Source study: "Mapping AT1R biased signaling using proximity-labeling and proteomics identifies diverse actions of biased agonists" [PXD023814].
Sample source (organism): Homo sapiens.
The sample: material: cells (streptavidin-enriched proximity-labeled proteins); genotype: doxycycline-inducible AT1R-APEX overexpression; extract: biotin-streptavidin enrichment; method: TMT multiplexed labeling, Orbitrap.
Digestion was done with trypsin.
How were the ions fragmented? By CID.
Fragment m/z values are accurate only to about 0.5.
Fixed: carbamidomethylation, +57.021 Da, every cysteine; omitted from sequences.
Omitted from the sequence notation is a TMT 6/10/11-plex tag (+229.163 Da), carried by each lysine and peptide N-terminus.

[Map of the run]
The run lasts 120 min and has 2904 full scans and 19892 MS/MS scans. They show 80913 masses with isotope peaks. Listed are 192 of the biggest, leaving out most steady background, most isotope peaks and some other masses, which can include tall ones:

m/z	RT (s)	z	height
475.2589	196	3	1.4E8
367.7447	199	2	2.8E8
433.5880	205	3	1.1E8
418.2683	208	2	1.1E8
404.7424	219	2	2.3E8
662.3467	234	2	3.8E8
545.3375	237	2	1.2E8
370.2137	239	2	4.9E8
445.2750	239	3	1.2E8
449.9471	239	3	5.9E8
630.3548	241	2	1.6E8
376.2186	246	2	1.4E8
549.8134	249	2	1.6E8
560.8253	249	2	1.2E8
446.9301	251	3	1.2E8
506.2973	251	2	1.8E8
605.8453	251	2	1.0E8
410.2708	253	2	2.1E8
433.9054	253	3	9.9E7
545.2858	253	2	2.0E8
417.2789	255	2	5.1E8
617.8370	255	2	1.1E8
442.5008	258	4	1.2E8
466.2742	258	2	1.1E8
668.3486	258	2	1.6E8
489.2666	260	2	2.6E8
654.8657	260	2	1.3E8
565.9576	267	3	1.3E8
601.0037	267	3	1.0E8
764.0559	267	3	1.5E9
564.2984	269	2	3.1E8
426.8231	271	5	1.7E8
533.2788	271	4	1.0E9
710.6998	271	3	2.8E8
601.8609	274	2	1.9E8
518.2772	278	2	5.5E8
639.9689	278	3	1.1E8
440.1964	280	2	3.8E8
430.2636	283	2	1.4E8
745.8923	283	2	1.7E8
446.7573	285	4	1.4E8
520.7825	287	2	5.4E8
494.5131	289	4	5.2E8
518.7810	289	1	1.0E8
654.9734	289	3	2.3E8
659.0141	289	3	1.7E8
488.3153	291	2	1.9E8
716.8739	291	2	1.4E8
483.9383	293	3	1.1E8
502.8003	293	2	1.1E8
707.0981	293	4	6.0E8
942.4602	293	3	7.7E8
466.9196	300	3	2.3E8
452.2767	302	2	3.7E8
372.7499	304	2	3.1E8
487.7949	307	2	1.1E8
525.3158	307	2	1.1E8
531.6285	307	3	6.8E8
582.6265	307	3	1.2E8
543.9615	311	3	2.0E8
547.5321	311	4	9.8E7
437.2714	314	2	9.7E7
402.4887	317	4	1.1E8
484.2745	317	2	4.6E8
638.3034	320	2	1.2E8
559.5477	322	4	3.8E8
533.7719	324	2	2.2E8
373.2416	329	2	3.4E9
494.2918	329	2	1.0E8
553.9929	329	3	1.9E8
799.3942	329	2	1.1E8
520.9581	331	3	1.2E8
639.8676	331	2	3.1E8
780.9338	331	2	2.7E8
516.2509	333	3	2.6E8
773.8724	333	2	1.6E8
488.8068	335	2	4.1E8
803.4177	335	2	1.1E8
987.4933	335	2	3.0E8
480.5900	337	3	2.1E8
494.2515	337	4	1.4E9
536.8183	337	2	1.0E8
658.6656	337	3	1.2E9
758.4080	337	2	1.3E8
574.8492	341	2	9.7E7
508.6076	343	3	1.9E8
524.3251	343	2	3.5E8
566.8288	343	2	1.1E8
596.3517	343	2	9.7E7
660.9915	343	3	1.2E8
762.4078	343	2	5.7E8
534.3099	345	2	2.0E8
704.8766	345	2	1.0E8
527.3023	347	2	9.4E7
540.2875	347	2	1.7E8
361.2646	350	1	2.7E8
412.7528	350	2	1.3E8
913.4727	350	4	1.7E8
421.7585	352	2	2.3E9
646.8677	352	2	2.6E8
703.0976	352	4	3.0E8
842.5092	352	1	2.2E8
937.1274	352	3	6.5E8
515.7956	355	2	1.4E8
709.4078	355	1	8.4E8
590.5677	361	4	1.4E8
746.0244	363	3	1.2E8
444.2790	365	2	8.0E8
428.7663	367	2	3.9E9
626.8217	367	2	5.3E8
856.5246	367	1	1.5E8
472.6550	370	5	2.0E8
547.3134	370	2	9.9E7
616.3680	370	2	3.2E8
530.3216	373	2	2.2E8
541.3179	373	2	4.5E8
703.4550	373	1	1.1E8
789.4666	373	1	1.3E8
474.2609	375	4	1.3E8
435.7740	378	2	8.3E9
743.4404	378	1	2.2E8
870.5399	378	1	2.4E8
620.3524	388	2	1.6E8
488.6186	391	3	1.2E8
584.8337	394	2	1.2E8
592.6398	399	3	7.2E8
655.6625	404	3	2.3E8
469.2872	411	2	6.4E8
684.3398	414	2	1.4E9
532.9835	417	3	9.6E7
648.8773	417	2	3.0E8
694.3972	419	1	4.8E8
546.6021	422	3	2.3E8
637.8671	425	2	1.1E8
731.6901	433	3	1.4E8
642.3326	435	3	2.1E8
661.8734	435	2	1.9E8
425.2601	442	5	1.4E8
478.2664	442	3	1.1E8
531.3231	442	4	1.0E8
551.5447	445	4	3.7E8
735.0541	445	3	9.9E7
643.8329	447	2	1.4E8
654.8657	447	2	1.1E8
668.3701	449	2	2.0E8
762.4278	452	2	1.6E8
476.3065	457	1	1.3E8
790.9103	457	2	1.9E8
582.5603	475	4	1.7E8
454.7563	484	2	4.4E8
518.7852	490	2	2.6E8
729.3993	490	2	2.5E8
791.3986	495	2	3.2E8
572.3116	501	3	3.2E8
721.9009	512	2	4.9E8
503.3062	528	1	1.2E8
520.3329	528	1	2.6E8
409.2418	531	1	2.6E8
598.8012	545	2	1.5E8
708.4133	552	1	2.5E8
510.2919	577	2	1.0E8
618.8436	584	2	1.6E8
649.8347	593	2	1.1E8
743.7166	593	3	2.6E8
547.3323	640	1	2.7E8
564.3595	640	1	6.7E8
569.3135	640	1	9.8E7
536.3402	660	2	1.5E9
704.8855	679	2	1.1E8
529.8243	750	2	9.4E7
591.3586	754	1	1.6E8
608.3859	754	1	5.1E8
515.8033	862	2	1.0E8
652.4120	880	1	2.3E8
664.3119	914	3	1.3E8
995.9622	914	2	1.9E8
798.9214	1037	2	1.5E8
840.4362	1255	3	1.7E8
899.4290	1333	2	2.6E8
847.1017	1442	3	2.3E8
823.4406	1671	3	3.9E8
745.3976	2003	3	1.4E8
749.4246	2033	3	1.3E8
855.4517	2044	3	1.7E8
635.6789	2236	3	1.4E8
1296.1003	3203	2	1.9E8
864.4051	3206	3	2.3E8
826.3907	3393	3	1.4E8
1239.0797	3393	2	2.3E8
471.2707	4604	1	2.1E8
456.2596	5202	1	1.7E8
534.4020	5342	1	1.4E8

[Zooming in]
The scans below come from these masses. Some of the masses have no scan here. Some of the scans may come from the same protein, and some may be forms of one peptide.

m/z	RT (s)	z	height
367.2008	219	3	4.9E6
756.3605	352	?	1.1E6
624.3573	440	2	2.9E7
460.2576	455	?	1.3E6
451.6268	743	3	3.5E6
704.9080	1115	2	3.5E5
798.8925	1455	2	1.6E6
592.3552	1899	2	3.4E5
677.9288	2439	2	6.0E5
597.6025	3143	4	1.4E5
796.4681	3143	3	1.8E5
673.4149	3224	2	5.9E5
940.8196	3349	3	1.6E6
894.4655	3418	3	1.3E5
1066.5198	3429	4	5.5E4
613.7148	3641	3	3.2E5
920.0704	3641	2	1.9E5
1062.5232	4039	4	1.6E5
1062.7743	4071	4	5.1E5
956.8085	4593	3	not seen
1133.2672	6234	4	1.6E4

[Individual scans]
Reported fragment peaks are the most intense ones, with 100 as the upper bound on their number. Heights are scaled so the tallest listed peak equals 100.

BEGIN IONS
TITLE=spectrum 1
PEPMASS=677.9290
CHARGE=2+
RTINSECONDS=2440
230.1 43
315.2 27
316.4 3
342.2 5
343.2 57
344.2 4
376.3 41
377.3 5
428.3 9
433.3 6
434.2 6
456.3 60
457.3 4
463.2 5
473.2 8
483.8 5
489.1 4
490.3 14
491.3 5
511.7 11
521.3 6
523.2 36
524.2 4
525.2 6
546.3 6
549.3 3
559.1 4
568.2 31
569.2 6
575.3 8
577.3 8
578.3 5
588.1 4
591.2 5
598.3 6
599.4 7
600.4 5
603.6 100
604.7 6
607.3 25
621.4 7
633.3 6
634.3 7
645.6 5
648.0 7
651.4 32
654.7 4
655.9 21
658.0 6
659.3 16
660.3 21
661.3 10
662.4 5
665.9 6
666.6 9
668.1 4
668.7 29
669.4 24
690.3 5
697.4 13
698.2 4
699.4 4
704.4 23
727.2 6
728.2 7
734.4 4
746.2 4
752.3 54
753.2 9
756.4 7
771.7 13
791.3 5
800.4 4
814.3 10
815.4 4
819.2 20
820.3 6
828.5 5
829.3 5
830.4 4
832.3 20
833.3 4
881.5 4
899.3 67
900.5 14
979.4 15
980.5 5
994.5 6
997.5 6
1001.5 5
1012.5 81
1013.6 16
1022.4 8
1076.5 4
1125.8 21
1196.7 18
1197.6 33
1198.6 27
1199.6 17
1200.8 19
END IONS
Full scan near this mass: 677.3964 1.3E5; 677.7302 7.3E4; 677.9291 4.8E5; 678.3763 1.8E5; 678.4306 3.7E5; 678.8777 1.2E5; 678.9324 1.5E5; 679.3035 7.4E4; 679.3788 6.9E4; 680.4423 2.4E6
Proposed peptide: ILFTQFK
Confidence: firm, 99%
Source protein: Nuclear pore complex protein Nup93 (NUP93, Q8N1F7)
Matched peaks:
- y1, 376.3
- y2, 523.2
- y3, 651.4
- y4, 752.3
- y5, 899.3
- y6, 1012.5
- b1, 343.2
- b2, 456.3
- b3, 603.6
- b4, 704.4
- b5, 832.3
- b6, 979.4
- y3-NH3, 634.3
- y4-H2O, 734.4
- y5-H2O, 881.5
- y6-H2O, 994.5
- b5-H2O, 814.3
- a1, 315.2
- a2, 428.3
- a3, 575.3
- parent-H2O^2+, 668.7
- y1 isotope, 377.3
- b2 isotope, 457.3
- y2 isotope, 524.2
- b3 isotope, 604.7
- y4 isotope, 753.2
- b5 isotope, 833.3
- y5 isotope, 900.5
- b6 isotope, 980.5
- y6 isotope, 1013.6

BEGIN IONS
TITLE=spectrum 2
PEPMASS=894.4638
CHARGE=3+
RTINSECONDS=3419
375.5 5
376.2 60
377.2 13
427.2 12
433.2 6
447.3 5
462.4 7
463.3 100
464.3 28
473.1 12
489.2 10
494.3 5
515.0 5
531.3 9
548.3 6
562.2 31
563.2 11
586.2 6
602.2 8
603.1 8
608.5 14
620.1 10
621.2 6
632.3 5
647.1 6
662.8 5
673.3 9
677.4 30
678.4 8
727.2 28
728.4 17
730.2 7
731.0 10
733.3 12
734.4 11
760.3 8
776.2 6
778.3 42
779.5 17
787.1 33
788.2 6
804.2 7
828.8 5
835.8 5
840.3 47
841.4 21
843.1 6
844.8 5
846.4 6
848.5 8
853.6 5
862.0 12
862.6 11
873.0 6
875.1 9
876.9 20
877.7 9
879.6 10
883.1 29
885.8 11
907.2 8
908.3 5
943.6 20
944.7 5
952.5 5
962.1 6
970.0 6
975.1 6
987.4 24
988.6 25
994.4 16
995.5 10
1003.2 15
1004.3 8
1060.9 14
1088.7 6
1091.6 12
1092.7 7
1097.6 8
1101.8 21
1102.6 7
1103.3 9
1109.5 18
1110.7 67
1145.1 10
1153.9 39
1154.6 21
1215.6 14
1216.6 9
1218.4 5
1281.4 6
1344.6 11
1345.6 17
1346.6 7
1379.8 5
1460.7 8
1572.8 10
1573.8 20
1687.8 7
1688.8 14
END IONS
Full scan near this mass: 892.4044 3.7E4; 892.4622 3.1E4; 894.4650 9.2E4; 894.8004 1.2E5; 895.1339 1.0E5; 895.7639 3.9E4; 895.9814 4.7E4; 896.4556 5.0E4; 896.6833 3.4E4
Proposed peptide: VDSPVIFDLEDLDSETDVSK
Confidence: firm, 99%
Source protein: C-myc promoter-binding protein (DENND4A, Q7Z401)
Matched peaks:
- y1, 376.2
- y2, 463.3
- y3, 562.2
- y4, 677.4
- y5, 778.3
- y6, 907.2
- y7, 994.4
- y8, 1109.5
- b3, 531.3
- b5, 727.2
- b6, 840.3
- b7, 987.4
- b9, 1215.6
- b10, 1344.6
- b10^2+, 673.3
- b11^2+, 730.2
- b12, 1572.8
- b12^2+, 787.1
- b13, 1687.8
- b15^2+, 952.5
- b16^2+, 1003.2
- b17^2+, 1060.9
- b19^2+, 1153.9
- y5-H2O, 760.3
- b15-H2O^2+, 943.6
- y1 isotope, 377.2
- y2 isotope, 464.3
- y3 isotope, 563.2
- y4 isotope, 678.4
- b5 isotope, 728.4
- b6 isotope, 841.4
- y6 isotope, 908.3
- y7 isotope, 995.5
- b9 isotope, 1216.6

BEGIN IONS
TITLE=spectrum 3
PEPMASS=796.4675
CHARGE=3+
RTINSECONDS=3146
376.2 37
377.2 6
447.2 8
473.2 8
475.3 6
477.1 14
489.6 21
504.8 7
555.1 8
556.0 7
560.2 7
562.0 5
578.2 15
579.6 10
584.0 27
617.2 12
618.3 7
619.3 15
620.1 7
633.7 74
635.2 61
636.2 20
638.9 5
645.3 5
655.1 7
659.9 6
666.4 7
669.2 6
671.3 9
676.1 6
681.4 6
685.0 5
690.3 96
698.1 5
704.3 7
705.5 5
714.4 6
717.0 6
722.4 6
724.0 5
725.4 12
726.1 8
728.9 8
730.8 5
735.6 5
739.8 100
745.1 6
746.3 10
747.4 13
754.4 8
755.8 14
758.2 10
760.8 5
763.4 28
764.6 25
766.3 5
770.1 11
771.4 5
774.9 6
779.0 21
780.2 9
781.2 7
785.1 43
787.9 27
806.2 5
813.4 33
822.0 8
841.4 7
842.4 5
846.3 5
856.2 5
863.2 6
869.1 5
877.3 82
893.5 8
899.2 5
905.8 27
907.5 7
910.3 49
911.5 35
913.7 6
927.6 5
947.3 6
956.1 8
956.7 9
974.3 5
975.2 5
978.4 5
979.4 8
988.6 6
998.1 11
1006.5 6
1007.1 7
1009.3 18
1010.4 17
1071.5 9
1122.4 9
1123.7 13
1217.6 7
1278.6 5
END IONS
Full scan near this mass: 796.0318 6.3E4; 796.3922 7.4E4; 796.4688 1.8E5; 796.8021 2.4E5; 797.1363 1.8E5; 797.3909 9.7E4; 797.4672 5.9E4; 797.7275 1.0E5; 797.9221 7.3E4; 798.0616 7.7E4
Proposed peptide: IQLAVSHMGVLVFQGTTK
Confidence: firm, 99%
Source protein: FERM, ARHGEF and pleckstrin domain-containing protein 2 (FARP2, O94887)
Matched peaks:
- y1, 376.2
- y2, 477.1
- y3, 578.2
- y4, 635.2
- y5, 763.4
- y6, 910.3
- y7, 1009.3
- y8, 1122.4
- y10, 1278.6
- b4, 655.1
- b5, 754.4
- b6, 841.4
- b7, 978.4
- b7^2+, 489.6
- b8^2+, 555.1
- b10^2+, 633.7
- b11^2+, 690.3
- b12^2+, 739.8
- b14^2+, 877.3
- b15^2+, 905.8
- b16^2+, 956.1
- b17^2+, 1006.5
- y3-H2O, 560.2
- y4-H2O, 617.2
- y5-NH3, 746.3
- b9^2+ or b3, 584.0
- b13^2+ or a6, 813.4
- y15-H2O^2+ or y6-NH3, 893.5
- y1 isotope, 377.2
- y4 isotope, 636.2
- y6 isotope, 911.5

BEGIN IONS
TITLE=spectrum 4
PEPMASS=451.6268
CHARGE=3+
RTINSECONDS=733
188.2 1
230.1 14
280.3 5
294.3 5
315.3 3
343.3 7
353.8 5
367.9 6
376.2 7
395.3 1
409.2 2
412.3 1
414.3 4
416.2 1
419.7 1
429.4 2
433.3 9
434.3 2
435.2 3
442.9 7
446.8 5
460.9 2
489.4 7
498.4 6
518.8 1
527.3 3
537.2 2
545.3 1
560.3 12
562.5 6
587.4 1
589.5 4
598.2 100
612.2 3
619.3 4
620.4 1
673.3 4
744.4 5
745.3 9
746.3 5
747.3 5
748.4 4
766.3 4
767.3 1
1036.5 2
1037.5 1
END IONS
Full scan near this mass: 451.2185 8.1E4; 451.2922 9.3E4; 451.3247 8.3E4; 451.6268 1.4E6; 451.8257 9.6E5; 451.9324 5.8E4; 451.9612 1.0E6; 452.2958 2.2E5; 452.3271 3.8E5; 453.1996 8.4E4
Proposed peptide: unassigned

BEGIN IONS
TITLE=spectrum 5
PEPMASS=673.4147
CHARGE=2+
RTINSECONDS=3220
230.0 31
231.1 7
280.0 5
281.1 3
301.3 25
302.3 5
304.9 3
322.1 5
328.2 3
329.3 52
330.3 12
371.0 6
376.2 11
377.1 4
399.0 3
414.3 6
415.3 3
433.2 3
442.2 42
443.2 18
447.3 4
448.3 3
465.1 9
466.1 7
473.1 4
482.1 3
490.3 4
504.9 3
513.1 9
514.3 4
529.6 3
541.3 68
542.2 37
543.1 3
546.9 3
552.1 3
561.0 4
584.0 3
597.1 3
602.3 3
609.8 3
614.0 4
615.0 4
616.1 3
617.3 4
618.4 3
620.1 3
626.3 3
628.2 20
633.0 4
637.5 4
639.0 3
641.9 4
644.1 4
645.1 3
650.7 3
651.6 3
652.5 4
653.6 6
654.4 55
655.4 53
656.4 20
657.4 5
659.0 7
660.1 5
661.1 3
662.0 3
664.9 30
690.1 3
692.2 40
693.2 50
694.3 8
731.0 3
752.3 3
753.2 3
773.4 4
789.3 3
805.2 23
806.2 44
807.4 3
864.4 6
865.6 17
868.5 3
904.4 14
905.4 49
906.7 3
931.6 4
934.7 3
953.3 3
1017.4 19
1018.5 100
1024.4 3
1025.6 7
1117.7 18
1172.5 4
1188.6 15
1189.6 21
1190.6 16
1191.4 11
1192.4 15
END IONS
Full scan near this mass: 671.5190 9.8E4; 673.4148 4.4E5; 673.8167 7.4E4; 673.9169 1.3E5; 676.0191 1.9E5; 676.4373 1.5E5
Proposed peptide: VLVIPICFR
Confidence: firm, 99%
Source protein: Leucine-rich repeat and calponin homology domain-containing protein 1 (LRCH1, Q9Y2L9)
Matched peaks:
- y2, 322.1
- y3, 482.1
- y5, 692.2
- y6, 805.2
- y7, 904.4
- y8, 1017.4
- b1, 329.3
- b2, 442.2
- b3, 541.3
- b4, 654.4
- y3-NH3, 465.1
- a1, 301.3
- a2, 414.3

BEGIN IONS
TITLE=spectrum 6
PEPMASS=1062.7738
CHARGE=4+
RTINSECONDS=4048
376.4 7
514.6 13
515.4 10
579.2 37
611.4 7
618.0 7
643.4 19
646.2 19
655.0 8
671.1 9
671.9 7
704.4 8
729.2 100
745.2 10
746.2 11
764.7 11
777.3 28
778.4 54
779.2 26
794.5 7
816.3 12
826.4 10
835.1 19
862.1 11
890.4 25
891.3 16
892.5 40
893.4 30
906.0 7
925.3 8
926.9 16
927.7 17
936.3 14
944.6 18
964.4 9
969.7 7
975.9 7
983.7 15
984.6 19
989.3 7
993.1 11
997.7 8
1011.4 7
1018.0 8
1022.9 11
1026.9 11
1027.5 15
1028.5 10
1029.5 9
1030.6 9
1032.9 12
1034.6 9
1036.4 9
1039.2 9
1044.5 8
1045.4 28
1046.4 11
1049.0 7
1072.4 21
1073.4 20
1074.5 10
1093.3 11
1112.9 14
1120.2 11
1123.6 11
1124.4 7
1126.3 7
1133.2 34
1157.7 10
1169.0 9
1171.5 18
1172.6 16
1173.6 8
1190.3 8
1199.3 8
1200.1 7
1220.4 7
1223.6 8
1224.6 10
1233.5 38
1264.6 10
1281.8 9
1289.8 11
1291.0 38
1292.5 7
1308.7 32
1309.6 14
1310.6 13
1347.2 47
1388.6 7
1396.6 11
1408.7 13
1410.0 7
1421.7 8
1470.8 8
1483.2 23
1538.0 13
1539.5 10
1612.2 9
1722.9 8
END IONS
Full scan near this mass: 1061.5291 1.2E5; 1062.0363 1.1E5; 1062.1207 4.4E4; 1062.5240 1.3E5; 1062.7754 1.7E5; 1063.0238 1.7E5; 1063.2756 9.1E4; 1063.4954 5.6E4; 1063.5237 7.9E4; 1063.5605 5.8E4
Proposed peptide: DLGMMIHEQGDVIDSIEANVEN(+0.98)AEVHVQQANQQLSR
Confidence: speculative, 35%
Lower-ranked matches: DLGMMIHEQGDVIDSIEANVENAEVHVQ(+0.98)QANQQLSR [speculative, 30%]; DLGMMIHEQGDVIDSIEANVENAEVHVQQANQQLSR at M+1 [speculative, 15%]; another sequence or form [speculative, 20%]
Source protein: Syntaxin-7 (STX7, O15400), if the peptide is right
Matched peaks (top candidate):
- y6, 745.2
- y7, 816.3
- y8, 944.6
- y9, 1072.4
- y10, 1171.5
- y11, 1308.7
- y11^2+, 655.0
- y12^2+, 704.4
- y15, 1722.9
- y17^2+, 975.9
- y18^2+, 1032.9
- y20^2+, 1133.2
- y22^2+, 1233.5
- y23^2+, 1291.0
- y24^2+, 1347.2
- y25^2+, 1396.6
- b4, 646.2
- b5, 777.3
- b6, 890.4
- b7, 1027.5
- b8^2+, 579.2
- b11^2+, 729.2
- b12^2+, 778.4
- b13^2+, 835.1
- b14^2+, 892.5
- b20^2+, 1199.3
- b25^2+, 1470.8
- b26^2+, 1539.5
- b6 isotope, 891.3
- b7 isotope, 1028.5
- y10 isotope, 1172.6
- y11 isotope, 1309.6

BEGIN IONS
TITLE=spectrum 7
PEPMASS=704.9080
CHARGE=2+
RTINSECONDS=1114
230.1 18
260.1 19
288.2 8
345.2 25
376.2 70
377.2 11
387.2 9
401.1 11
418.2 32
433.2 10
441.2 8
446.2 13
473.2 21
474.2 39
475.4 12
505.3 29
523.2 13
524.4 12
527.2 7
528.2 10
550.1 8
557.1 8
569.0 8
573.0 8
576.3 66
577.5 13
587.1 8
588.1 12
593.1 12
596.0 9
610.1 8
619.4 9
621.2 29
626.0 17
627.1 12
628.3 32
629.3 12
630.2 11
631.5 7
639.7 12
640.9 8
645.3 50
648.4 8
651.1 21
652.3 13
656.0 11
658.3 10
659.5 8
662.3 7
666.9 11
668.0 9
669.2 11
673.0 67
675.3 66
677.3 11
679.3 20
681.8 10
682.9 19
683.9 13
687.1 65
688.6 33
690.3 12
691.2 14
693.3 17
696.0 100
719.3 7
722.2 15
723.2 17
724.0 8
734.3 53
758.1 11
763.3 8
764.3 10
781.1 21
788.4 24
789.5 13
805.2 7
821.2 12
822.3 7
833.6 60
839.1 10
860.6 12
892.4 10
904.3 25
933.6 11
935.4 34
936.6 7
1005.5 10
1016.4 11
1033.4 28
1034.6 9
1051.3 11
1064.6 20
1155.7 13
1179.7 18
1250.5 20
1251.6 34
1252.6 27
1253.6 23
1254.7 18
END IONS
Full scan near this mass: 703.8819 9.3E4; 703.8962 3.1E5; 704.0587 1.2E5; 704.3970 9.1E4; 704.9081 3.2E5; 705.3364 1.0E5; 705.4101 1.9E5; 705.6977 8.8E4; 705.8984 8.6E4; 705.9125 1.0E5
Proposed peptide: DEFLVAEK
Confidence: firm, 99%
Source protein: Gamma-tubulin complex component 3 (TUBGCP3, Q96CW5)
Matched peaks:
- y1, 376.2
- y2, 505.3
- y3, 576.3
- y4, 675.3
- y5, 788.4
- y6, 935.4
- y7, 1064.6
- b1, 345.2
- b2, 474.2
- b3, 621.2
- b4, 734.3
- b5, 833.6
- b6, 904.3
- b7, 1033.4
- a2, 446.2
- a3, 593.1
- parent-H2O^2+, 696.0
- y1 isotope, 377.2
- b2 isotope, 475.4
- y5 isotope, 789.5
- b7 isotope, 1034.6

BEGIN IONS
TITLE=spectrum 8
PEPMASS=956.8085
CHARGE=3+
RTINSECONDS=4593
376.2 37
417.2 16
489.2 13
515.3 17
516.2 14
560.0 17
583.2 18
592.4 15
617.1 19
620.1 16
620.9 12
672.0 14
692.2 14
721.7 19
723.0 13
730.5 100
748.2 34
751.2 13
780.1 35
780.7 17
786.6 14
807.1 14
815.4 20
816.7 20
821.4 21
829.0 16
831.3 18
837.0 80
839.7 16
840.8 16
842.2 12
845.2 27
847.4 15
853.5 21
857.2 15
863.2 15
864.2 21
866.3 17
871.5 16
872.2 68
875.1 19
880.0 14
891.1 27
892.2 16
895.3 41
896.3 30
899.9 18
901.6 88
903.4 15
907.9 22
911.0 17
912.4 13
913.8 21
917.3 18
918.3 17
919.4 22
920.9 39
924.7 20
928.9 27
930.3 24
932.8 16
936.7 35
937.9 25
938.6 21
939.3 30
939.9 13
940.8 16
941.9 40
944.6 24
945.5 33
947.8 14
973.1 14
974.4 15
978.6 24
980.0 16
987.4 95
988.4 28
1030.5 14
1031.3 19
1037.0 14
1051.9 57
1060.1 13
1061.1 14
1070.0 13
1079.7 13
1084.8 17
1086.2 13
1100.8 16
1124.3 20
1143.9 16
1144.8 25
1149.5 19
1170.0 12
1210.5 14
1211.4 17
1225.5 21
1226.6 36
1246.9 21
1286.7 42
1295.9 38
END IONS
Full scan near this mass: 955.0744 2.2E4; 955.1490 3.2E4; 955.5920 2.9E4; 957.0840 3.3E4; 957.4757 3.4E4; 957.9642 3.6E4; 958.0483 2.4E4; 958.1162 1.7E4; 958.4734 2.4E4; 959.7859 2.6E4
Proposed peptide: STAEPEEICTLVIAETFPEDAGIF
Confidence: good, 85%
Lower-ranked matches: another sequence or form [speculative, 15%]
Source protein: Palladin (PALLD, Q8WX93)
Matched peaks:
- y7, 748.2
- y8, 895.3
- b3, 489.2
- b13^2+, 837.0
- b14^2+, 872.2
- b16^2+, 987.4
- b17^2+, 1061.1
- b22^2+, 1295.9
- b22-H2O^2+, 1286.7

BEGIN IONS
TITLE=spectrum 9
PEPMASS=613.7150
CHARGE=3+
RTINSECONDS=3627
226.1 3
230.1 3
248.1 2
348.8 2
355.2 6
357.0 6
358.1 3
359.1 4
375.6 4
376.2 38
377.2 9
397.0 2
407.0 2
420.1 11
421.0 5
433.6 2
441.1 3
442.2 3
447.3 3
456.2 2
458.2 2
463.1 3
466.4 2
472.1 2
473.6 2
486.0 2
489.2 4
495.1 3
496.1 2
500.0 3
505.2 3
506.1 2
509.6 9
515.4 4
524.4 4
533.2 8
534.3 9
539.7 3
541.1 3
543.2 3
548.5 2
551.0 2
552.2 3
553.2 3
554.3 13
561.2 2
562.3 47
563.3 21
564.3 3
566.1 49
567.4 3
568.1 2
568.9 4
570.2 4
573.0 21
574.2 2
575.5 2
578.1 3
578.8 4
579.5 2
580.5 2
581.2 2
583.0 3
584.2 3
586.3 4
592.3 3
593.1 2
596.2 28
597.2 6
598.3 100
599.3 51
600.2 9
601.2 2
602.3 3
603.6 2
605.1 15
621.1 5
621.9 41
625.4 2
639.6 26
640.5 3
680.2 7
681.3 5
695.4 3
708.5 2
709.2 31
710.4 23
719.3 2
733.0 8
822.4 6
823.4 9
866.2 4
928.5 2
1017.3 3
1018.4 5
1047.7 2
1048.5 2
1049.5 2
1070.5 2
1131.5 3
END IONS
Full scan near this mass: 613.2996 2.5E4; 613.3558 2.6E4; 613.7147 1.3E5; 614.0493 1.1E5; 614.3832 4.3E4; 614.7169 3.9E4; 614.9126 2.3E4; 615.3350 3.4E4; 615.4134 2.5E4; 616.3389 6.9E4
Proposed peptide: VLGVPPPQIFWK
Confidence: firm, 99%
Source protein: Palladin (PALLD, Q8WX93)
Matched peaks:
- y1, 376.2
- y2, 562.3
- y3, 709.2
- y4, 822.4
- y6, 1047.7
- y6^2+, 524.4
- y7^2+, 573.0
- b2, 442.2
- b4, 598.3
- b5, 695.4
- b8^2+, 509.6
- b9^2+, 566.1
- b10^2+, 639.6
- y1 isotope, 377.2
- y2 isotope, 563.3
- b4 isotope, 599.3

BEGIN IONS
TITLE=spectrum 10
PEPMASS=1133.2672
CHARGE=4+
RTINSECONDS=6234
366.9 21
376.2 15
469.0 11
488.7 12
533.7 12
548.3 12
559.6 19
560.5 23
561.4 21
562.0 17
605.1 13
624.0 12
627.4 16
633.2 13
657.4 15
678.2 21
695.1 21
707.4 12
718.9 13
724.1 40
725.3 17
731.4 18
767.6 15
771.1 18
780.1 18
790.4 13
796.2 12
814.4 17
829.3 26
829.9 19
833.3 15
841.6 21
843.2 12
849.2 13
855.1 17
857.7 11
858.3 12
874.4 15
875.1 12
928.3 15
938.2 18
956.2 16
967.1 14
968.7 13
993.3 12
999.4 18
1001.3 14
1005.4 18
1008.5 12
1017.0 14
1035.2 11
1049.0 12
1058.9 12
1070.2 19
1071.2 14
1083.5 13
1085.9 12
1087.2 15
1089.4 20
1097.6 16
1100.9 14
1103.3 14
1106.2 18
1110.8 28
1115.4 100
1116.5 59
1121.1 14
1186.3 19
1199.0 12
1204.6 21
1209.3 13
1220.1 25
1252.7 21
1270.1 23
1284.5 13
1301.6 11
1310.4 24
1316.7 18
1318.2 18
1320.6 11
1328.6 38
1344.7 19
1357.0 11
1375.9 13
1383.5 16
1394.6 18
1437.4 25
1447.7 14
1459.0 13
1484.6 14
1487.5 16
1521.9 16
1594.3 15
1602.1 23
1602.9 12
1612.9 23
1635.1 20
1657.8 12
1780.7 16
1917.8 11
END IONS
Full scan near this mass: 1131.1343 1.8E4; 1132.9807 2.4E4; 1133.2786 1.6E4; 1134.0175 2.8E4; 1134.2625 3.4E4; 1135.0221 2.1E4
Proposed peptide: AVYDYSAADEDEVSFQDGDTIVNVQQIDDGWMYGTVER
Confidence: good, 90%
Source protein: LIM and SH3 domain protein 1 (LASP1, Q14847)
Matched peaks:
- y6, 724.1
- y11, 1328.6
- y16^2+, 956.2
- y21^2+, 1199.0
- y23^2+, 1320.6
- y25^2+, 1437.4
- b4, 678.2
- b5, 841.6
- b7, 999.4
- b13, 1657.8
- b20^2+, 1204.6
- b27^2+, 1602.1
- y6-NH3, 707.4
- y6 isotope, 725.3

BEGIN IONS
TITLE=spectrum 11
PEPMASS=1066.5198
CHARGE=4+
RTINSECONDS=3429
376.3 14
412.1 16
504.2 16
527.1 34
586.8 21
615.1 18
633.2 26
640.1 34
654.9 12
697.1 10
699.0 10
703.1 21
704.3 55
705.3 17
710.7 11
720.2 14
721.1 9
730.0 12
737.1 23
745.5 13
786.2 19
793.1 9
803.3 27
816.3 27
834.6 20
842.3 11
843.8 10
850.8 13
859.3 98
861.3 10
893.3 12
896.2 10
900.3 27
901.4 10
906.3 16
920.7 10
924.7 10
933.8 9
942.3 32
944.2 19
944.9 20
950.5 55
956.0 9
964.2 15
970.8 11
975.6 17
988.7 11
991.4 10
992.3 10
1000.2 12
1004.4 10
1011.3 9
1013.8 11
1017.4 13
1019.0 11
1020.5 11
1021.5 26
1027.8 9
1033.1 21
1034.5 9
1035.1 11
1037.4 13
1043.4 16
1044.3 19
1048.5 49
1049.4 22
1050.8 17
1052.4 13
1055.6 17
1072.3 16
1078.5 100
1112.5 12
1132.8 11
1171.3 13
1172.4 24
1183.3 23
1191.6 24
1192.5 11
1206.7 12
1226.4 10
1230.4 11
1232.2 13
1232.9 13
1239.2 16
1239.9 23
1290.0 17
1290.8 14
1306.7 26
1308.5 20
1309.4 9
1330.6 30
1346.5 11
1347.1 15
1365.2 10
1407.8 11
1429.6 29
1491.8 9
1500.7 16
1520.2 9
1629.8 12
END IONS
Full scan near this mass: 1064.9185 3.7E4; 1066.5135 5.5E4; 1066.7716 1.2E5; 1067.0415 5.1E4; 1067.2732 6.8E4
Proposed peptide: DLGM(+15.99)MIHEQGDVIDSIEANVENAEVHVQQANQQLSR
Confidence: tentative, 55%
Lower-ranked matches: DLGMM(+15.99)IHEQGDVIDSIEANVENAEVHVQQANQQLSR [tentative, 45%]
The doubt is over which residue is modified.
Source protein: Syntaxin-7 (STX7, O15400)
Matched peaks (top candidate):
- y6, 745.5
- y7, 816.3
- y11, 1308.5
- y12, 1407.8
- y12^2+, 704.3
- y20^2+, 1132.8
- y22^2+, 1232.9
- b7, 1043.4
- b11^2+, 737.1
- b15^2+ or y8, 944.2
- y11 isotope, 1309.4

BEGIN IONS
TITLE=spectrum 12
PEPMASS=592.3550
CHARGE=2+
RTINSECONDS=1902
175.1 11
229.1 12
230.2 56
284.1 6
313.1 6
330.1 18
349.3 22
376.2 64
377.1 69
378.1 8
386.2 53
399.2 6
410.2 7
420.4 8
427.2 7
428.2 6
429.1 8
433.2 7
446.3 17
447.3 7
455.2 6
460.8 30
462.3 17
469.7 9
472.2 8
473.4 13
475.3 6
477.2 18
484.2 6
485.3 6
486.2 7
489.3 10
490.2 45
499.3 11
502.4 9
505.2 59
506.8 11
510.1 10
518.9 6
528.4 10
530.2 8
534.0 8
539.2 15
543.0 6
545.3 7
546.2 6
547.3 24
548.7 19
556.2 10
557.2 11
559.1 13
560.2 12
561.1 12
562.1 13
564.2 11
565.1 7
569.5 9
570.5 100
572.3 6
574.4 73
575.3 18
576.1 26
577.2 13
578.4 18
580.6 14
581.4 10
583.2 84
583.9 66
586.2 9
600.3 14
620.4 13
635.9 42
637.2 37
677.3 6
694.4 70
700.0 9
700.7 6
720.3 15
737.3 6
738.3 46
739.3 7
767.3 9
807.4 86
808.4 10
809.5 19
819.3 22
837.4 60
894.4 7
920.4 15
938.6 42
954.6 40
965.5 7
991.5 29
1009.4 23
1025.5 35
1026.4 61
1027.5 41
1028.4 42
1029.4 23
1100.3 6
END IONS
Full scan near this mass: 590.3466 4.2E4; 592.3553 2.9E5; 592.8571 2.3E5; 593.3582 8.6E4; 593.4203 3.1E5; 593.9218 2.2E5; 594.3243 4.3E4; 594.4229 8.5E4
Proposed peptide: FIFTVTAR
Confidence: firm, 99%
Source protein: Protocadherin-9 (PCDH9, Q9HC56)
Matched peaks:
- y1, 175.1
- y4, 446.3
- y5, 547.3
- y6, 694.4
- y7, 807.4
- b1, 377.1
- b2, 490.2
- b3, 637.2
- b4, 738.3
- b5, 837.4
- b6, 938.6
- b7, 1009.4
- y2-NH3, 229.1
- y3-NH3, 330.1
- y4-NH3, 429.1
- y5-NH3, 530.2
- y6-NH3, 677.3
- b2-H2O, 472.2
- b4-H2O, 720.3
- b5-H2O, 819.3
- b6-H2O, 920.4
- b7-H2O, 991.5
- a1, 349.3
- a2, 462.3
- parent-H2O^2+, 583.2
- b1 isotope, 378.1
- y4 isotope, 447.3
- b4 isotope, 739.3
- y7 isotope, 808.4

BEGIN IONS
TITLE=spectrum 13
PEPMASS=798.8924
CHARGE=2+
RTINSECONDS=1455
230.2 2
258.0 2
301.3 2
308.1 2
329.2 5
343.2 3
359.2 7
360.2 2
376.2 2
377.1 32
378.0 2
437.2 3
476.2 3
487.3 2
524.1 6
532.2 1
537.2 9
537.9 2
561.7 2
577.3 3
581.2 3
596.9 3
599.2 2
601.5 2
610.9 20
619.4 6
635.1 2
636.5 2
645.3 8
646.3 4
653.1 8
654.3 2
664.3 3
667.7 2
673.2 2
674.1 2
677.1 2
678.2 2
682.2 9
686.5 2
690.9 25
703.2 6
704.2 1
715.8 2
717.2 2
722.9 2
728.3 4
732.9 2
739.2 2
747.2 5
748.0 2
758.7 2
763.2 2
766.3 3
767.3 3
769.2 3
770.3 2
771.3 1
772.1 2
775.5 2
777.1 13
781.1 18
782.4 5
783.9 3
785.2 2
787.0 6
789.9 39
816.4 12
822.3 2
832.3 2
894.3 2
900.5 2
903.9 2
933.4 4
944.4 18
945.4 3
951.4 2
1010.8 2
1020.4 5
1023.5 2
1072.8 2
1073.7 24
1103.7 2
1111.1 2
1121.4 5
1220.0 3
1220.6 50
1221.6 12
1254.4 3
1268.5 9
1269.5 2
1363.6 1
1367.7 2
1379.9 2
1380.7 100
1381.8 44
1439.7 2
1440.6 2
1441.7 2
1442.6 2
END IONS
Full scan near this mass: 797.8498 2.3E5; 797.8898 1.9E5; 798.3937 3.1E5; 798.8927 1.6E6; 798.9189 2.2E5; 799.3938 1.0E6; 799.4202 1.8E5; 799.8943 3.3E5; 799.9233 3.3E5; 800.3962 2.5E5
Proposed peptide: IGSSELQEFCPT
Confidence: firm, 99%
Source protein: Metal cation symporter ZIP14 (SLC39A14, Q15043)
Matched peaks:
- y3, 377.1
- y4, 524.1
- y5, 653.1
- y6, 781.1
- y7, 894.3
- y11, 1254.4
- b1, 343.2
- b5, 703.2
- b6, 816.4
- b7, 944.4
- b8, 1073.7
- b9, 1220.6
- b10, 1380.7
- y3-H2O, 359.2
- y5-H2O, 635.1
- parent-H2O^2+, 789.9
- y3-H2O isotope, 360.2
- y3 isotope, 378.0
- y5 isotope, 654.3
- b5 isotope, 704.2
- b7 isotope, 945.4
- b9 isotope, 1221.6
- b10 isotope, 1381.8

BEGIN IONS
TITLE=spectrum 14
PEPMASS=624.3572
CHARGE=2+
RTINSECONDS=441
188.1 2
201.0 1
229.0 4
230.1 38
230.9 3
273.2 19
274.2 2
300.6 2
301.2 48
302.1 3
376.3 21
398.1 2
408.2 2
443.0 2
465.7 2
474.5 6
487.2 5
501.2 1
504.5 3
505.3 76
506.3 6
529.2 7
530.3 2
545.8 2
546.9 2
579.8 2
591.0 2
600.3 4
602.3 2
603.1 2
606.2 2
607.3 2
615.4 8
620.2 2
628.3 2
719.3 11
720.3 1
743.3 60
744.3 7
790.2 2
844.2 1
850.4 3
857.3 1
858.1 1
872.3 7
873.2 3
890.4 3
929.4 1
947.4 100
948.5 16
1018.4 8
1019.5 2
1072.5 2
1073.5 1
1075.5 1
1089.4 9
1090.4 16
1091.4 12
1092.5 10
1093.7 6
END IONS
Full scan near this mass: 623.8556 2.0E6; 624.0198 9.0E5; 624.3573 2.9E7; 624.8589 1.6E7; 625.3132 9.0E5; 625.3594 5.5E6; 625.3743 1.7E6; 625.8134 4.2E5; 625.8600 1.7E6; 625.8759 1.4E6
Proposed peptide: APMVDEK
Confidence: firm, 99%
Source protein: Metal cation symporter ZIP14 (SLC39A14, Q15043)
Matched peaks:
- y1, 376.3
- y2, 505.3
- y3, 620.2
- y4, 719.3
- y5, 850.4
- y6, 947.4
- y6^2+, 474.5
- b1, 301.2
- b3, 529.2
- b5, 743.3
- b6, 872.3
- y2-H2O, 487.2
- y3-H2O, 602.3
- a1, 273.2
- a4, 600.3
- parent-H2O^2+, 615.4
- y2 isotope, 506.3
- b3 isotope, 530.3
- y4 isotope, 720.3
- b5 isotope, 744.3
- b6 isotope, 873.2
- y6 isotope, 948.5

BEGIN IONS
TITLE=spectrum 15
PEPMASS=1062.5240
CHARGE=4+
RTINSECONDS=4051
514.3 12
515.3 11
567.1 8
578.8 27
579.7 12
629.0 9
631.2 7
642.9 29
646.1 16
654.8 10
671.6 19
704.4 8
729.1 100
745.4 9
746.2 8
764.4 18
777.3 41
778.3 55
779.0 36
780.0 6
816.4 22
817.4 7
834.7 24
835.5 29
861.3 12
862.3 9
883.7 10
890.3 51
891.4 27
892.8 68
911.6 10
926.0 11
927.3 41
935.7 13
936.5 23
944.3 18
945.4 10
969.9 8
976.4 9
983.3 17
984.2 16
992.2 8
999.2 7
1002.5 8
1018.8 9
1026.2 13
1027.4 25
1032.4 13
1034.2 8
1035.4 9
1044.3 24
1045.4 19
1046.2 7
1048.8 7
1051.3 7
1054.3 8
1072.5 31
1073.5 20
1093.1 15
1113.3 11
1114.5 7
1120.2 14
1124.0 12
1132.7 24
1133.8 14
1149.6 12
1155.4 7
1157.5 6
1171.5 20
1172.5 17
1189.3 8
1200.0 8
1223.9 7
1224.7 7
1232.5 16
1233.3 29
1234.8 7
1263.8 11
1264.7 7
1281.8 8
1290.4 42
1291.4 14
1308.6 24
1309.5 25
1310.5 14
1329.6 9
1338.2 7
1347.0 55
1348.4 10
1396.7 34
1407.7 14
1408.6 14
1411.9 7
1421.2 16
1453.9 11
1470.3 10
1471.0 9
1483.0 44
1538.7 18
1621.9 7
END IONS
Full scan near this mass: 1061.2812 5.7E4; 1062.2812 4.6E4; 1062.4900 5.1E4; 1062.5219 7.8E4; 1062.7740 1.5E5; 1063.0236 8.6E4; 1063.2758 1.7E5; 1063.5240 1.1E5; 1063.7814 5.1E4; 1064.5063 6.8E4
Proposed peptide: DLGMMIHEQGDVIDSIEANVENAEVHVQQANQQLSR
Confidence: firm, 99%
Source protein: Syntaxin-7 (STX7, O15400)
Matched peaks:
- y5, 631.2
- y6, 745.4
- y7, 816.4
- y8, 944.3
- y9, 1072.5
- y10, 1171.5
- y11, 1308.6
- y11^2+, 654.8
- y12, 1407.7
- y12^2+, 704.4
- y15^2+, 861.3
- y16^2+, 926.0
- y18^2+, 1032.4
- y20^2+, 1132.7
- y21^2+, 1189.3
- y22^2+, 1232.5
- y23^2+, 1290.4
- y25^2+, 1396.7
- y26^2+, 1453.9
- y31^3+, 1157.5
- b5, 777.3
- b6, 890.3
- b7, 1027.4
- b7^2+, 514.3
- b8^2+, 578.8
- b9^2+, 642.9
- b11^2+, 729.1
- b12^2+, 778.3
- b14^2+, 892.8
- b19^2+, 1149.6
- b25^2+, 1470.3
- b21^2+ or y34^3+, 1263.8
- y24^2+ or b23-H2O^2+, 1347.0
- b26^2+ or b12-NH3, 1538.7
- y7 isotope, 817.4
- b6 isotope, 891.4
- y8 isotope, 945.4
- y9 isotope, 1073.5
- y10 isotope, 1172.5
- y11 isotope, 1309.5
- y12 isotope, 1408.6

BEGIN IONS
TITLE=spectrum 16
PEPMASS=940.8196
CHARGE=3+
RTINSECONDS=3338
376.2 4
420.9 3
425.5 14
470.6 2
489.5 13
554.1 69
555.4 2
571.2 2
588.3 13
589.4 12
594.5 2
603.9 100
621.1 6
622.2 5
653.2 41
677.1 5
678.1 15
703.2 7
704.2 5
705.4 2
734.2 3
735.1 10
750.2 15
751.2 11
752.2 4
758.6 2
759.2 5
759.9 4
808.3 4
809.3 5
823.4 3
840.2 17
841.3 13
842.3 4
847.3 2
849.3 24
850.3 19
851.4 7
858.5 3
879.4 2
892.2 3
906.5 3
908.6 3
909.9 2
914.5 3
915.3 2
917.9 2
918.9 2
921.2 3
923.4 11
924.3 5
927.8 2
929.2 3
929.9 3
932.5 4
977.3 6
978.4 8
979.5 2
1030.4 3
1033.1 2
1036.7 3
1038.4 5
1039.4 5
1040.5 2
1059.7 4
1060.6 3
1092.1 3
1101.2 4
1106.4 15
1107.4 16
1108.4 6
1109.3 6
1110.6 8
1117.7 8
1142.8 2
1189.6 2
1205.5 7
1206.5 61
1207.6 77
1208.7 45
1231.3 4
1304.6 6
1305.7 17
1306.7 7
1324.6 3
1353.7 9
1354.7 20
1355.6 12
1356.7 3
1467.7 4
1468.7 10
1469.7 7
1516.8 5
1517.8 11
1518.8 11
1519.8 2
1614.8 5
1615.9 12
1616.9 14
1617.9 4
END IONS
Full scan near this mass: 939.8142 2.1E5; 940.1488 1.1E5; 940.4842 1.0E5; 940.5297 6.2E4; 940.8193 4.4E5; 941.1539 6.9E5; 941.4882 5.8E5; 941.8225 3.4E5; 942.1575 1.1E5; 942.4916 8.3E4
Proposed peptide: LYDEVQEVVYFPAVVHDNLGER
Confidence: firm, 99%
Source protein: Secernin-3 (SCRN3, Q0VDG4)
Matched peaks:
- y5, 588.3
- y6, 703.2
- y7, 840.2
- y9, 1038.4
- y11, 1206.5
- y11^2+, 603.9
- y12, 1353.7
- b3, 621.1
- b4, 750.2
- b5, 849.3
- b7, 1106.4
- b8, 1205.5
- b9, 1304.6
- b9^2+, 653.2
- b10, 1467.7
- b11, 1614.8
- y5-NH3, 571.2

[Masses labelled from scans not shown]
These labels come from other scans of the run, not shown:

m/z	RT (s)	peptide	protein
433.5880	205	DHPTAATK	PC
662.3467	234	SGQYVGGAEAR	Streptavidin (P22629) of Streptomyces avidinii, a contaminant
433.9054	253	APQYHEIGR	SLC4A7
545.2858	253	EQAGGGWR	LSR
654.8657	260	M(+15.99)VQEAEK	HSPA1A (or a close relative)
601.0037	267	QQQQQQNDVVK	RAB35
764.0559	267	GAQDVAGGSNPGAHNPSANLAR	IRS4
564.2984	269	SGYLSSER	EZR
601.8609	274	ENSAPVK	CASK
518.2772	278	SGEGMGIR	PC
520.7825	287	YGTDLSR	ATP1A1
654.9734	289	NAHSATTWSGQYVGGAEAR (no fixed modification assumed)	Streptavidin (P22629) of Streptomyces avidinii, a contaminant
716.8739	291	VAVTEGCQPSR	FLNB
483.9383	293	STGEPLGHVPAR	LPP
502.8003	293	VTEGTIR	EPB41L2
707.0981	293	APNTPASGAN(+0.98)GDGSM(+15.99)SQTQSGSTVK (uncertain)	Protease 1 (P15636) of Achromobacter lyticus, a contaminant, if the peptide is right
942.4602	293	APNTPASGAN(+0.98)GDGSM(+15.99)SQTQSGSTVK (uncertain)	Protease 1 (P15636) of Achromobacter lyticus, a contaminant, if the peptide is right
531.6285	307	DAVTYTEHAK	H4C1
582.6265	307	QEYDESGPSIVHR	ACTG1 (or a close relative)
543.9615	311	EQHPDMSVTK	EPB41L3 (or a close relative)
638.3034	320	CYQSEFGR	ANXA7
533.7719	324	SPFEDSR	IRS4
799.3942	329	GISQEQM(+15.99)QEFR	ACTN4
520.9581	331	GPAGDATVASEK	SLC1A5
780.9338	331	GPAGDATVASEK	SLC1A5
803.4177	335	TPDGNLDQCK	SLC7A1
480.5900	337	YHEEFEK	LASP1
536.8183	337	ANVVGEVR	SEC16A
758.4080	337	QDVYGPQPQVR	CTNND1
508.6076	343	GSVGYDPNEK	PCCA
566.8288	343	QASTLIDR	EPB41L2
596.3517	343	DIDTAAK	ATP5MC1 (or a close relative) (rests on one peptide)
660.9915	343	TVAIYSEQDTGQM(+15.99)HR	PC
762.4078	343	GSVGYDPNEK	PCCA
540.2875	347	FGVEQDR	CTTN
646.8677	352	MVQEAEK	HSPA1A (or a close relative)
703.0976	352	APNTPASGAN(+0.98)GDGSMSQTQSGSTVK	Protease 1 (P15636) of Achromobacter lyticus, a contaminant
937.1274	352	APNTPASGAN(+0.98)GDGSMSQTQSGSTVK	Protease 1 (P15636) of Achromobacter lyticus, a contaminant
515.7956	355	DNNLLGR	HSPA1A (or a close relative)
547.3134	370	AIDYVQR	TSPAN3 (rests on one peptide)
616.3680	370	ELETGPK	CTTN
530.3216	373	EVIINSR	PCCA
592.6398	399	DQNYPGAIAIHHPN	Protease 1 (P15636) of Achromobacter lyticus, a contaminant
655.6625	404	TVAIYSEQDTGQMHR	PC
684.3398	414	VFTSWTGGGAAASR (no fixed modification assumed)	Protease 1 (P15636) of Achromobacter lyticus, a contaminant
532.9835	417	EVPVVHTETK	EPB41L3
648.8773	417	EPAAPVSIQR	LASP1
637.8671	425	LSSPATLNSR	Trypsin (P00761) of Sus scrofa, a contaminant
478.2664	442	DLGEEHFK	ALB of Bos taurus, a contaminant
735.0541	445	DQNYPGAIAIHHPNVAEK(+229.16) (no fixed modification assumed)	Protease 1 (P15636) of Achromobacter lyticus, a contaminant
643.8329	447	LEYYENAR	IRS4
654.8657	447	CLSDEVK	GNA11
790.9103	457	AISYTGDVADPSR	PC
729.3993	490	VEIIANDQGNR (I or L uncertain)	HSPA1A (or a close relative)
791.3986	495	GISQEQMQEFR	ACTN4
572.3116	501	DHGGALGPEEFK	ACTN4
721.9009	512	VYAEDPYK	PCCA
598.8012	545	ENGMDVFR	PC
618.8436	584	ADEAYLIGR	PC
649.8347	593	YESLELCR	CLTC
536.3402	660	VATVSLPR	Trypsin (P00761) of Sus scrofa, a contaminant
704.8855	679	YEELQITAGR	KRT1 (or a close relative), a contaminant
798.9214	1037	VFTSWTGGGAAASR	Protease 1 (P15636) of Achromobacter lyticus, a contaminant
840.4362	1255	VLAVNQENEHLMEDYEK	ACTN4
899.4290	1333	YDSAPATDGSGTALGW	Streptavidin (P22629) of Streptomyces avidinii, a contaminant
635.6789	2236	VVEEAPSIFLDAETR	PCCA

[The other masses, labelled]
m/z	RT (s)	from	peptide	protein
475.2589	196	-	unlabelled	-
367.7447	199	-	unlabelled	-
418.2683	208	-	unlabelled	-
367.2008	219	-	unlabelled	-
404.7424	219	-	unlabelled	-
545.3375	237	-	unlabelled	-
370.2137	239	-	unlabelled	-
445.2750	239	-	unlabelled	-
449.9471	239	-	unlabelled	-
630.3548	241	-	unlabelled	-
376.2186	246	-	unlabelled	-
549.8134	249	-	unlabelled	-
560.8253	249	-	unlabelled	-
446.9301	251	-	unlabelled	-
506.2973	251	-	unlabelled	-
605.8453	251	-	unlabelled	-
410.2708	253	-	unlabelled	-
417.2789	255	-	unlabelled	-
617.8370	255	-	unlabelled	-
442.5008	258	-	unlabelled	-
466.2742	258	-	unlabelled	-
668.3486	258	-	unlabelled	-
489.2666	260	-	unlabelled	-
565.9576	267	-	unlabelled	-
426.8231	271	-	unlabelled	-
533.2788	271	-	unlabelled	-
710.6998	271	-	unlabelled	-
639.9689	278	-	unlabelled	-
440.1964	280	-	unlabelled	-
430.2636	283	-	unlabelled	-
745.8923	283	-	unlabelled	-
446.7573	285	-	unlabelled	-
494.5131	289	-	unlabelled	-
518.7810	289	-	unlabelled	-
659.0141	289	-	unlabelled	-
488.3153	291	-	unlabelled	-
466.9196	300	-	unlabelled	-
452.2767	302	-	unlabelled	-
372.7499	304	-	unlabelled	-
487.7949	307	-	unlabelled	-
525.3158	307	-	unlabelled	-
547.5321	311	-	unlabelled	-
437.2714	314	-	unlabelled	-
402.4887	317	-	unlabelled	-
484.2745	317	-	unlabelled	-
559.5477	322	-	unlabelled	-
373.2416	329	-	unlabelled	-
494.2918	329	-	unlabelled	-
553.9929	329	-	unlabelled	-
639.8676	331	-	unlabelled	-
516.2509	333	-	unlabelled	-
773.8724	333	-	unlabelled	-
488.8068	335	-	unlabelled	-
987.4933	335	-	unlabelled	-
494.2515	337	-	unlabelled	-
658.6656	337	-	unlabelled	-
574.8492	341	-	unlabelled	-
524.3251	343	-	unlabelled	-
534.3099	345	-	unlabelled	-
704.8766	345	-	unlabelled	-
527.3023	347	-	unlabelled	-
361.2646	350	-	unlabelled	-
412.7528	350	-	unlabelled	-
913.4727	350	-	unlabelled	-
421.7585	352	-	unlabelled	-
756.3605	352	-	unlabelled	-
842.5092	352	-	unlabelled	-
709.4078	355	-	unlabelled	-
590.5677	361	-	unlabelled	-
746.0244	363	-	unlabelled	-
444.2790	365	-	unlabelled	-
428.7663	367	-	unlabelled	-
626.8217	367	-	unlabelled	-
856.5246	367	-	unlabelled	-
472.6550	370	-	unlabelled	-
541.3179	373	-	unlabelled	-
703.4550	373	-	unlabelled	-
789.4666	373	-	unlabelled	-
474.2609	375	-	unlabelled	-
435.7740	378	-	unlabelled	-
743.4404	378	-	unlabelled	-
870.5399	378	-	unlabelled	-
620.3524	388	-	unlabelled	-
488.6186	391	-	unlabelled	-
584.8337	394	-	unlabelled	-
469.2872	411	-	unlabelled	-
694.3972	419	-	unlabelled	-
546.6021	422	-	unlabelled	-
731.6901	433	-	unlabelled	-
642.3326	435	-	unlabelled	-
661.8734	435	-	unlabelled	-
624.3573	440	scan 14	APMVDEK	SLC39A14
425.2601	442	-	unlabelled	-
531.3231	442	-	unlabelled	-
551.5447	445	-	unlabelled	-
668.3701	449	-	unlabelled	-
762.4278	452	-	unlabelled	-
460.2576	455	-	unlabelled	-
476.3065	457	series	probably a PEG-type polymer or detergent, in a series with steps of C2H4O	-
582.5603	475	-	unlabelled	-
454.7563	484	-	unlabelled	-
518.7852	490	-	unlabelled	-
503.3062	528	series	probably a PEG-type polymer or detergent, in a series with steps of C2H4O	-
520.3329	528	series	probably a PEG-type polymer or detergent, in a series with steps of C2H4O	-
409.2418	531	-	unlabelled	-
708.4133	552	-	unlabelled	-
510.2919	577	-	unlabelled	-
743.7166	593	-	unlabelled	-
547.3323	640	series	probably a PEG-type polymer or detergent, in a series with steps of C2H4O	-
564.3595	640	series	probably a PEG-type polymer or detergent, in a series with steps of C2H4O	-
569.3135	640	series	probably a PEG-type polymer or detergent, in a series with steps of C2H4O	-
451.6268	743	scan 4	unlabelled	-
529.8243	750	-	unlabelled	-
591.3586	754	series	probably a PEG-type polymer or detergent, in a series with steps of C2H4O	-
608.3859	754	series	probably a PEG-type polymer or detergent, in a series with steps of C2H4O	-
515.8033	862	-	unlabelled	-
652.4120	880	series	probably a PEG-type polymer or detergent, in a series with steps of C2H4O	-
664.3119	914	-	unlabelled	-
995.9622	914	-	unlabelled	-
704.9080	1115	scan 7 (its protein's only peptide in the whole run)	DEFLVAEK	TUBGCP3 (rests on one peptide)
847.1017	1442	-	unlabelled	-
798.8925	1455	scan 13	IGSSELQEFCPT	SLC39A14
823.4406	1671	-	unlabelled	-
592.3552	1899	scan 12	FIFTVTAR	PCDH9
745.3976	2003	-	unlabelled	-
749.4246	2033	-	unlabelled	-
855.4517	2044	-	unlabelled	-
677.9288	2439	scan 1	ILFTQFK	NUP93
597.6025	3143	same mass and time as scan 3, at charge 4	IQLAVSHMGVLVFQGTTK	FARP2
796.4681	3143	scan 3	IQLAVSHMGVLVFQGTTK	FARP2
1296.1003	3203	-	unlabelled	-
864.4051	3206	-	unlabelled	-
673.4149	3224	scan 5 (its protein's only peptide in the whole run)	VLVIPICFR	LRCH1 (rests on one peptide)
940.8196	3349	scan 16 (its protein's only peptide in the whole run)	LYDEVQEVVYFPAVVHDNLGER	SCRN3 (rests on one peptide)
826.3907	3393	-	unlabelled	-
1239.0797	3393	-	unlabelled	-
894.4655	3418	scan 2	VDSPVIFDLEDLDSETDVSK	DENND4A
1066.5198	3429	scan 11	DLGM(+15.99)MIHEQGDVIDSIEANVENAEVHVQQANQQLSR (site uncertain)	STX7
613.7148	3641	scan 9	VLGVPPPQIFWK	PALLD
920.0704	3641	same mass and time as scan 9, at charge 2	VLGVPPPQIFWK	PALLD
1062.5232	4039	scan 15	DLGMMIHEQGDVIDSIEANVENAEVHVQQANQQLSR	STX7
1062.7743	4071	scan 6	DLGMMIHEQGDVIDSIEANVEN(+0.98)AEVHVQQANQQLSR (only a guess)	STX7, if the peptide is right
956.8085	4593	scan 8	STAEPEEICTLVIAETFPEDAGIF	PALLD
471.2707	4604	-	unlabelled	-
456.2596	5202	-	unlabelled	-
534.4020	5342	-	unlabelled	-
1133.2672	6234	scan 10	AVYDYSAADEDEVSFQDGDTIVNVQQIDDGWMYGTVER	LASP1

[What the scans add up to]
- Scans 8 and 9: 2 peptides of Palladin (PALLD, Q8WX93). These scans cover residues 496-519 and 1257-1268 of its 1383 residues.
- Scans 13 and 14: 2 peptides of Metal cation symporter ZIP14 (SLC39A14, Q15043). These scans cover residues 109-120 and 298-304 of its 492 residues.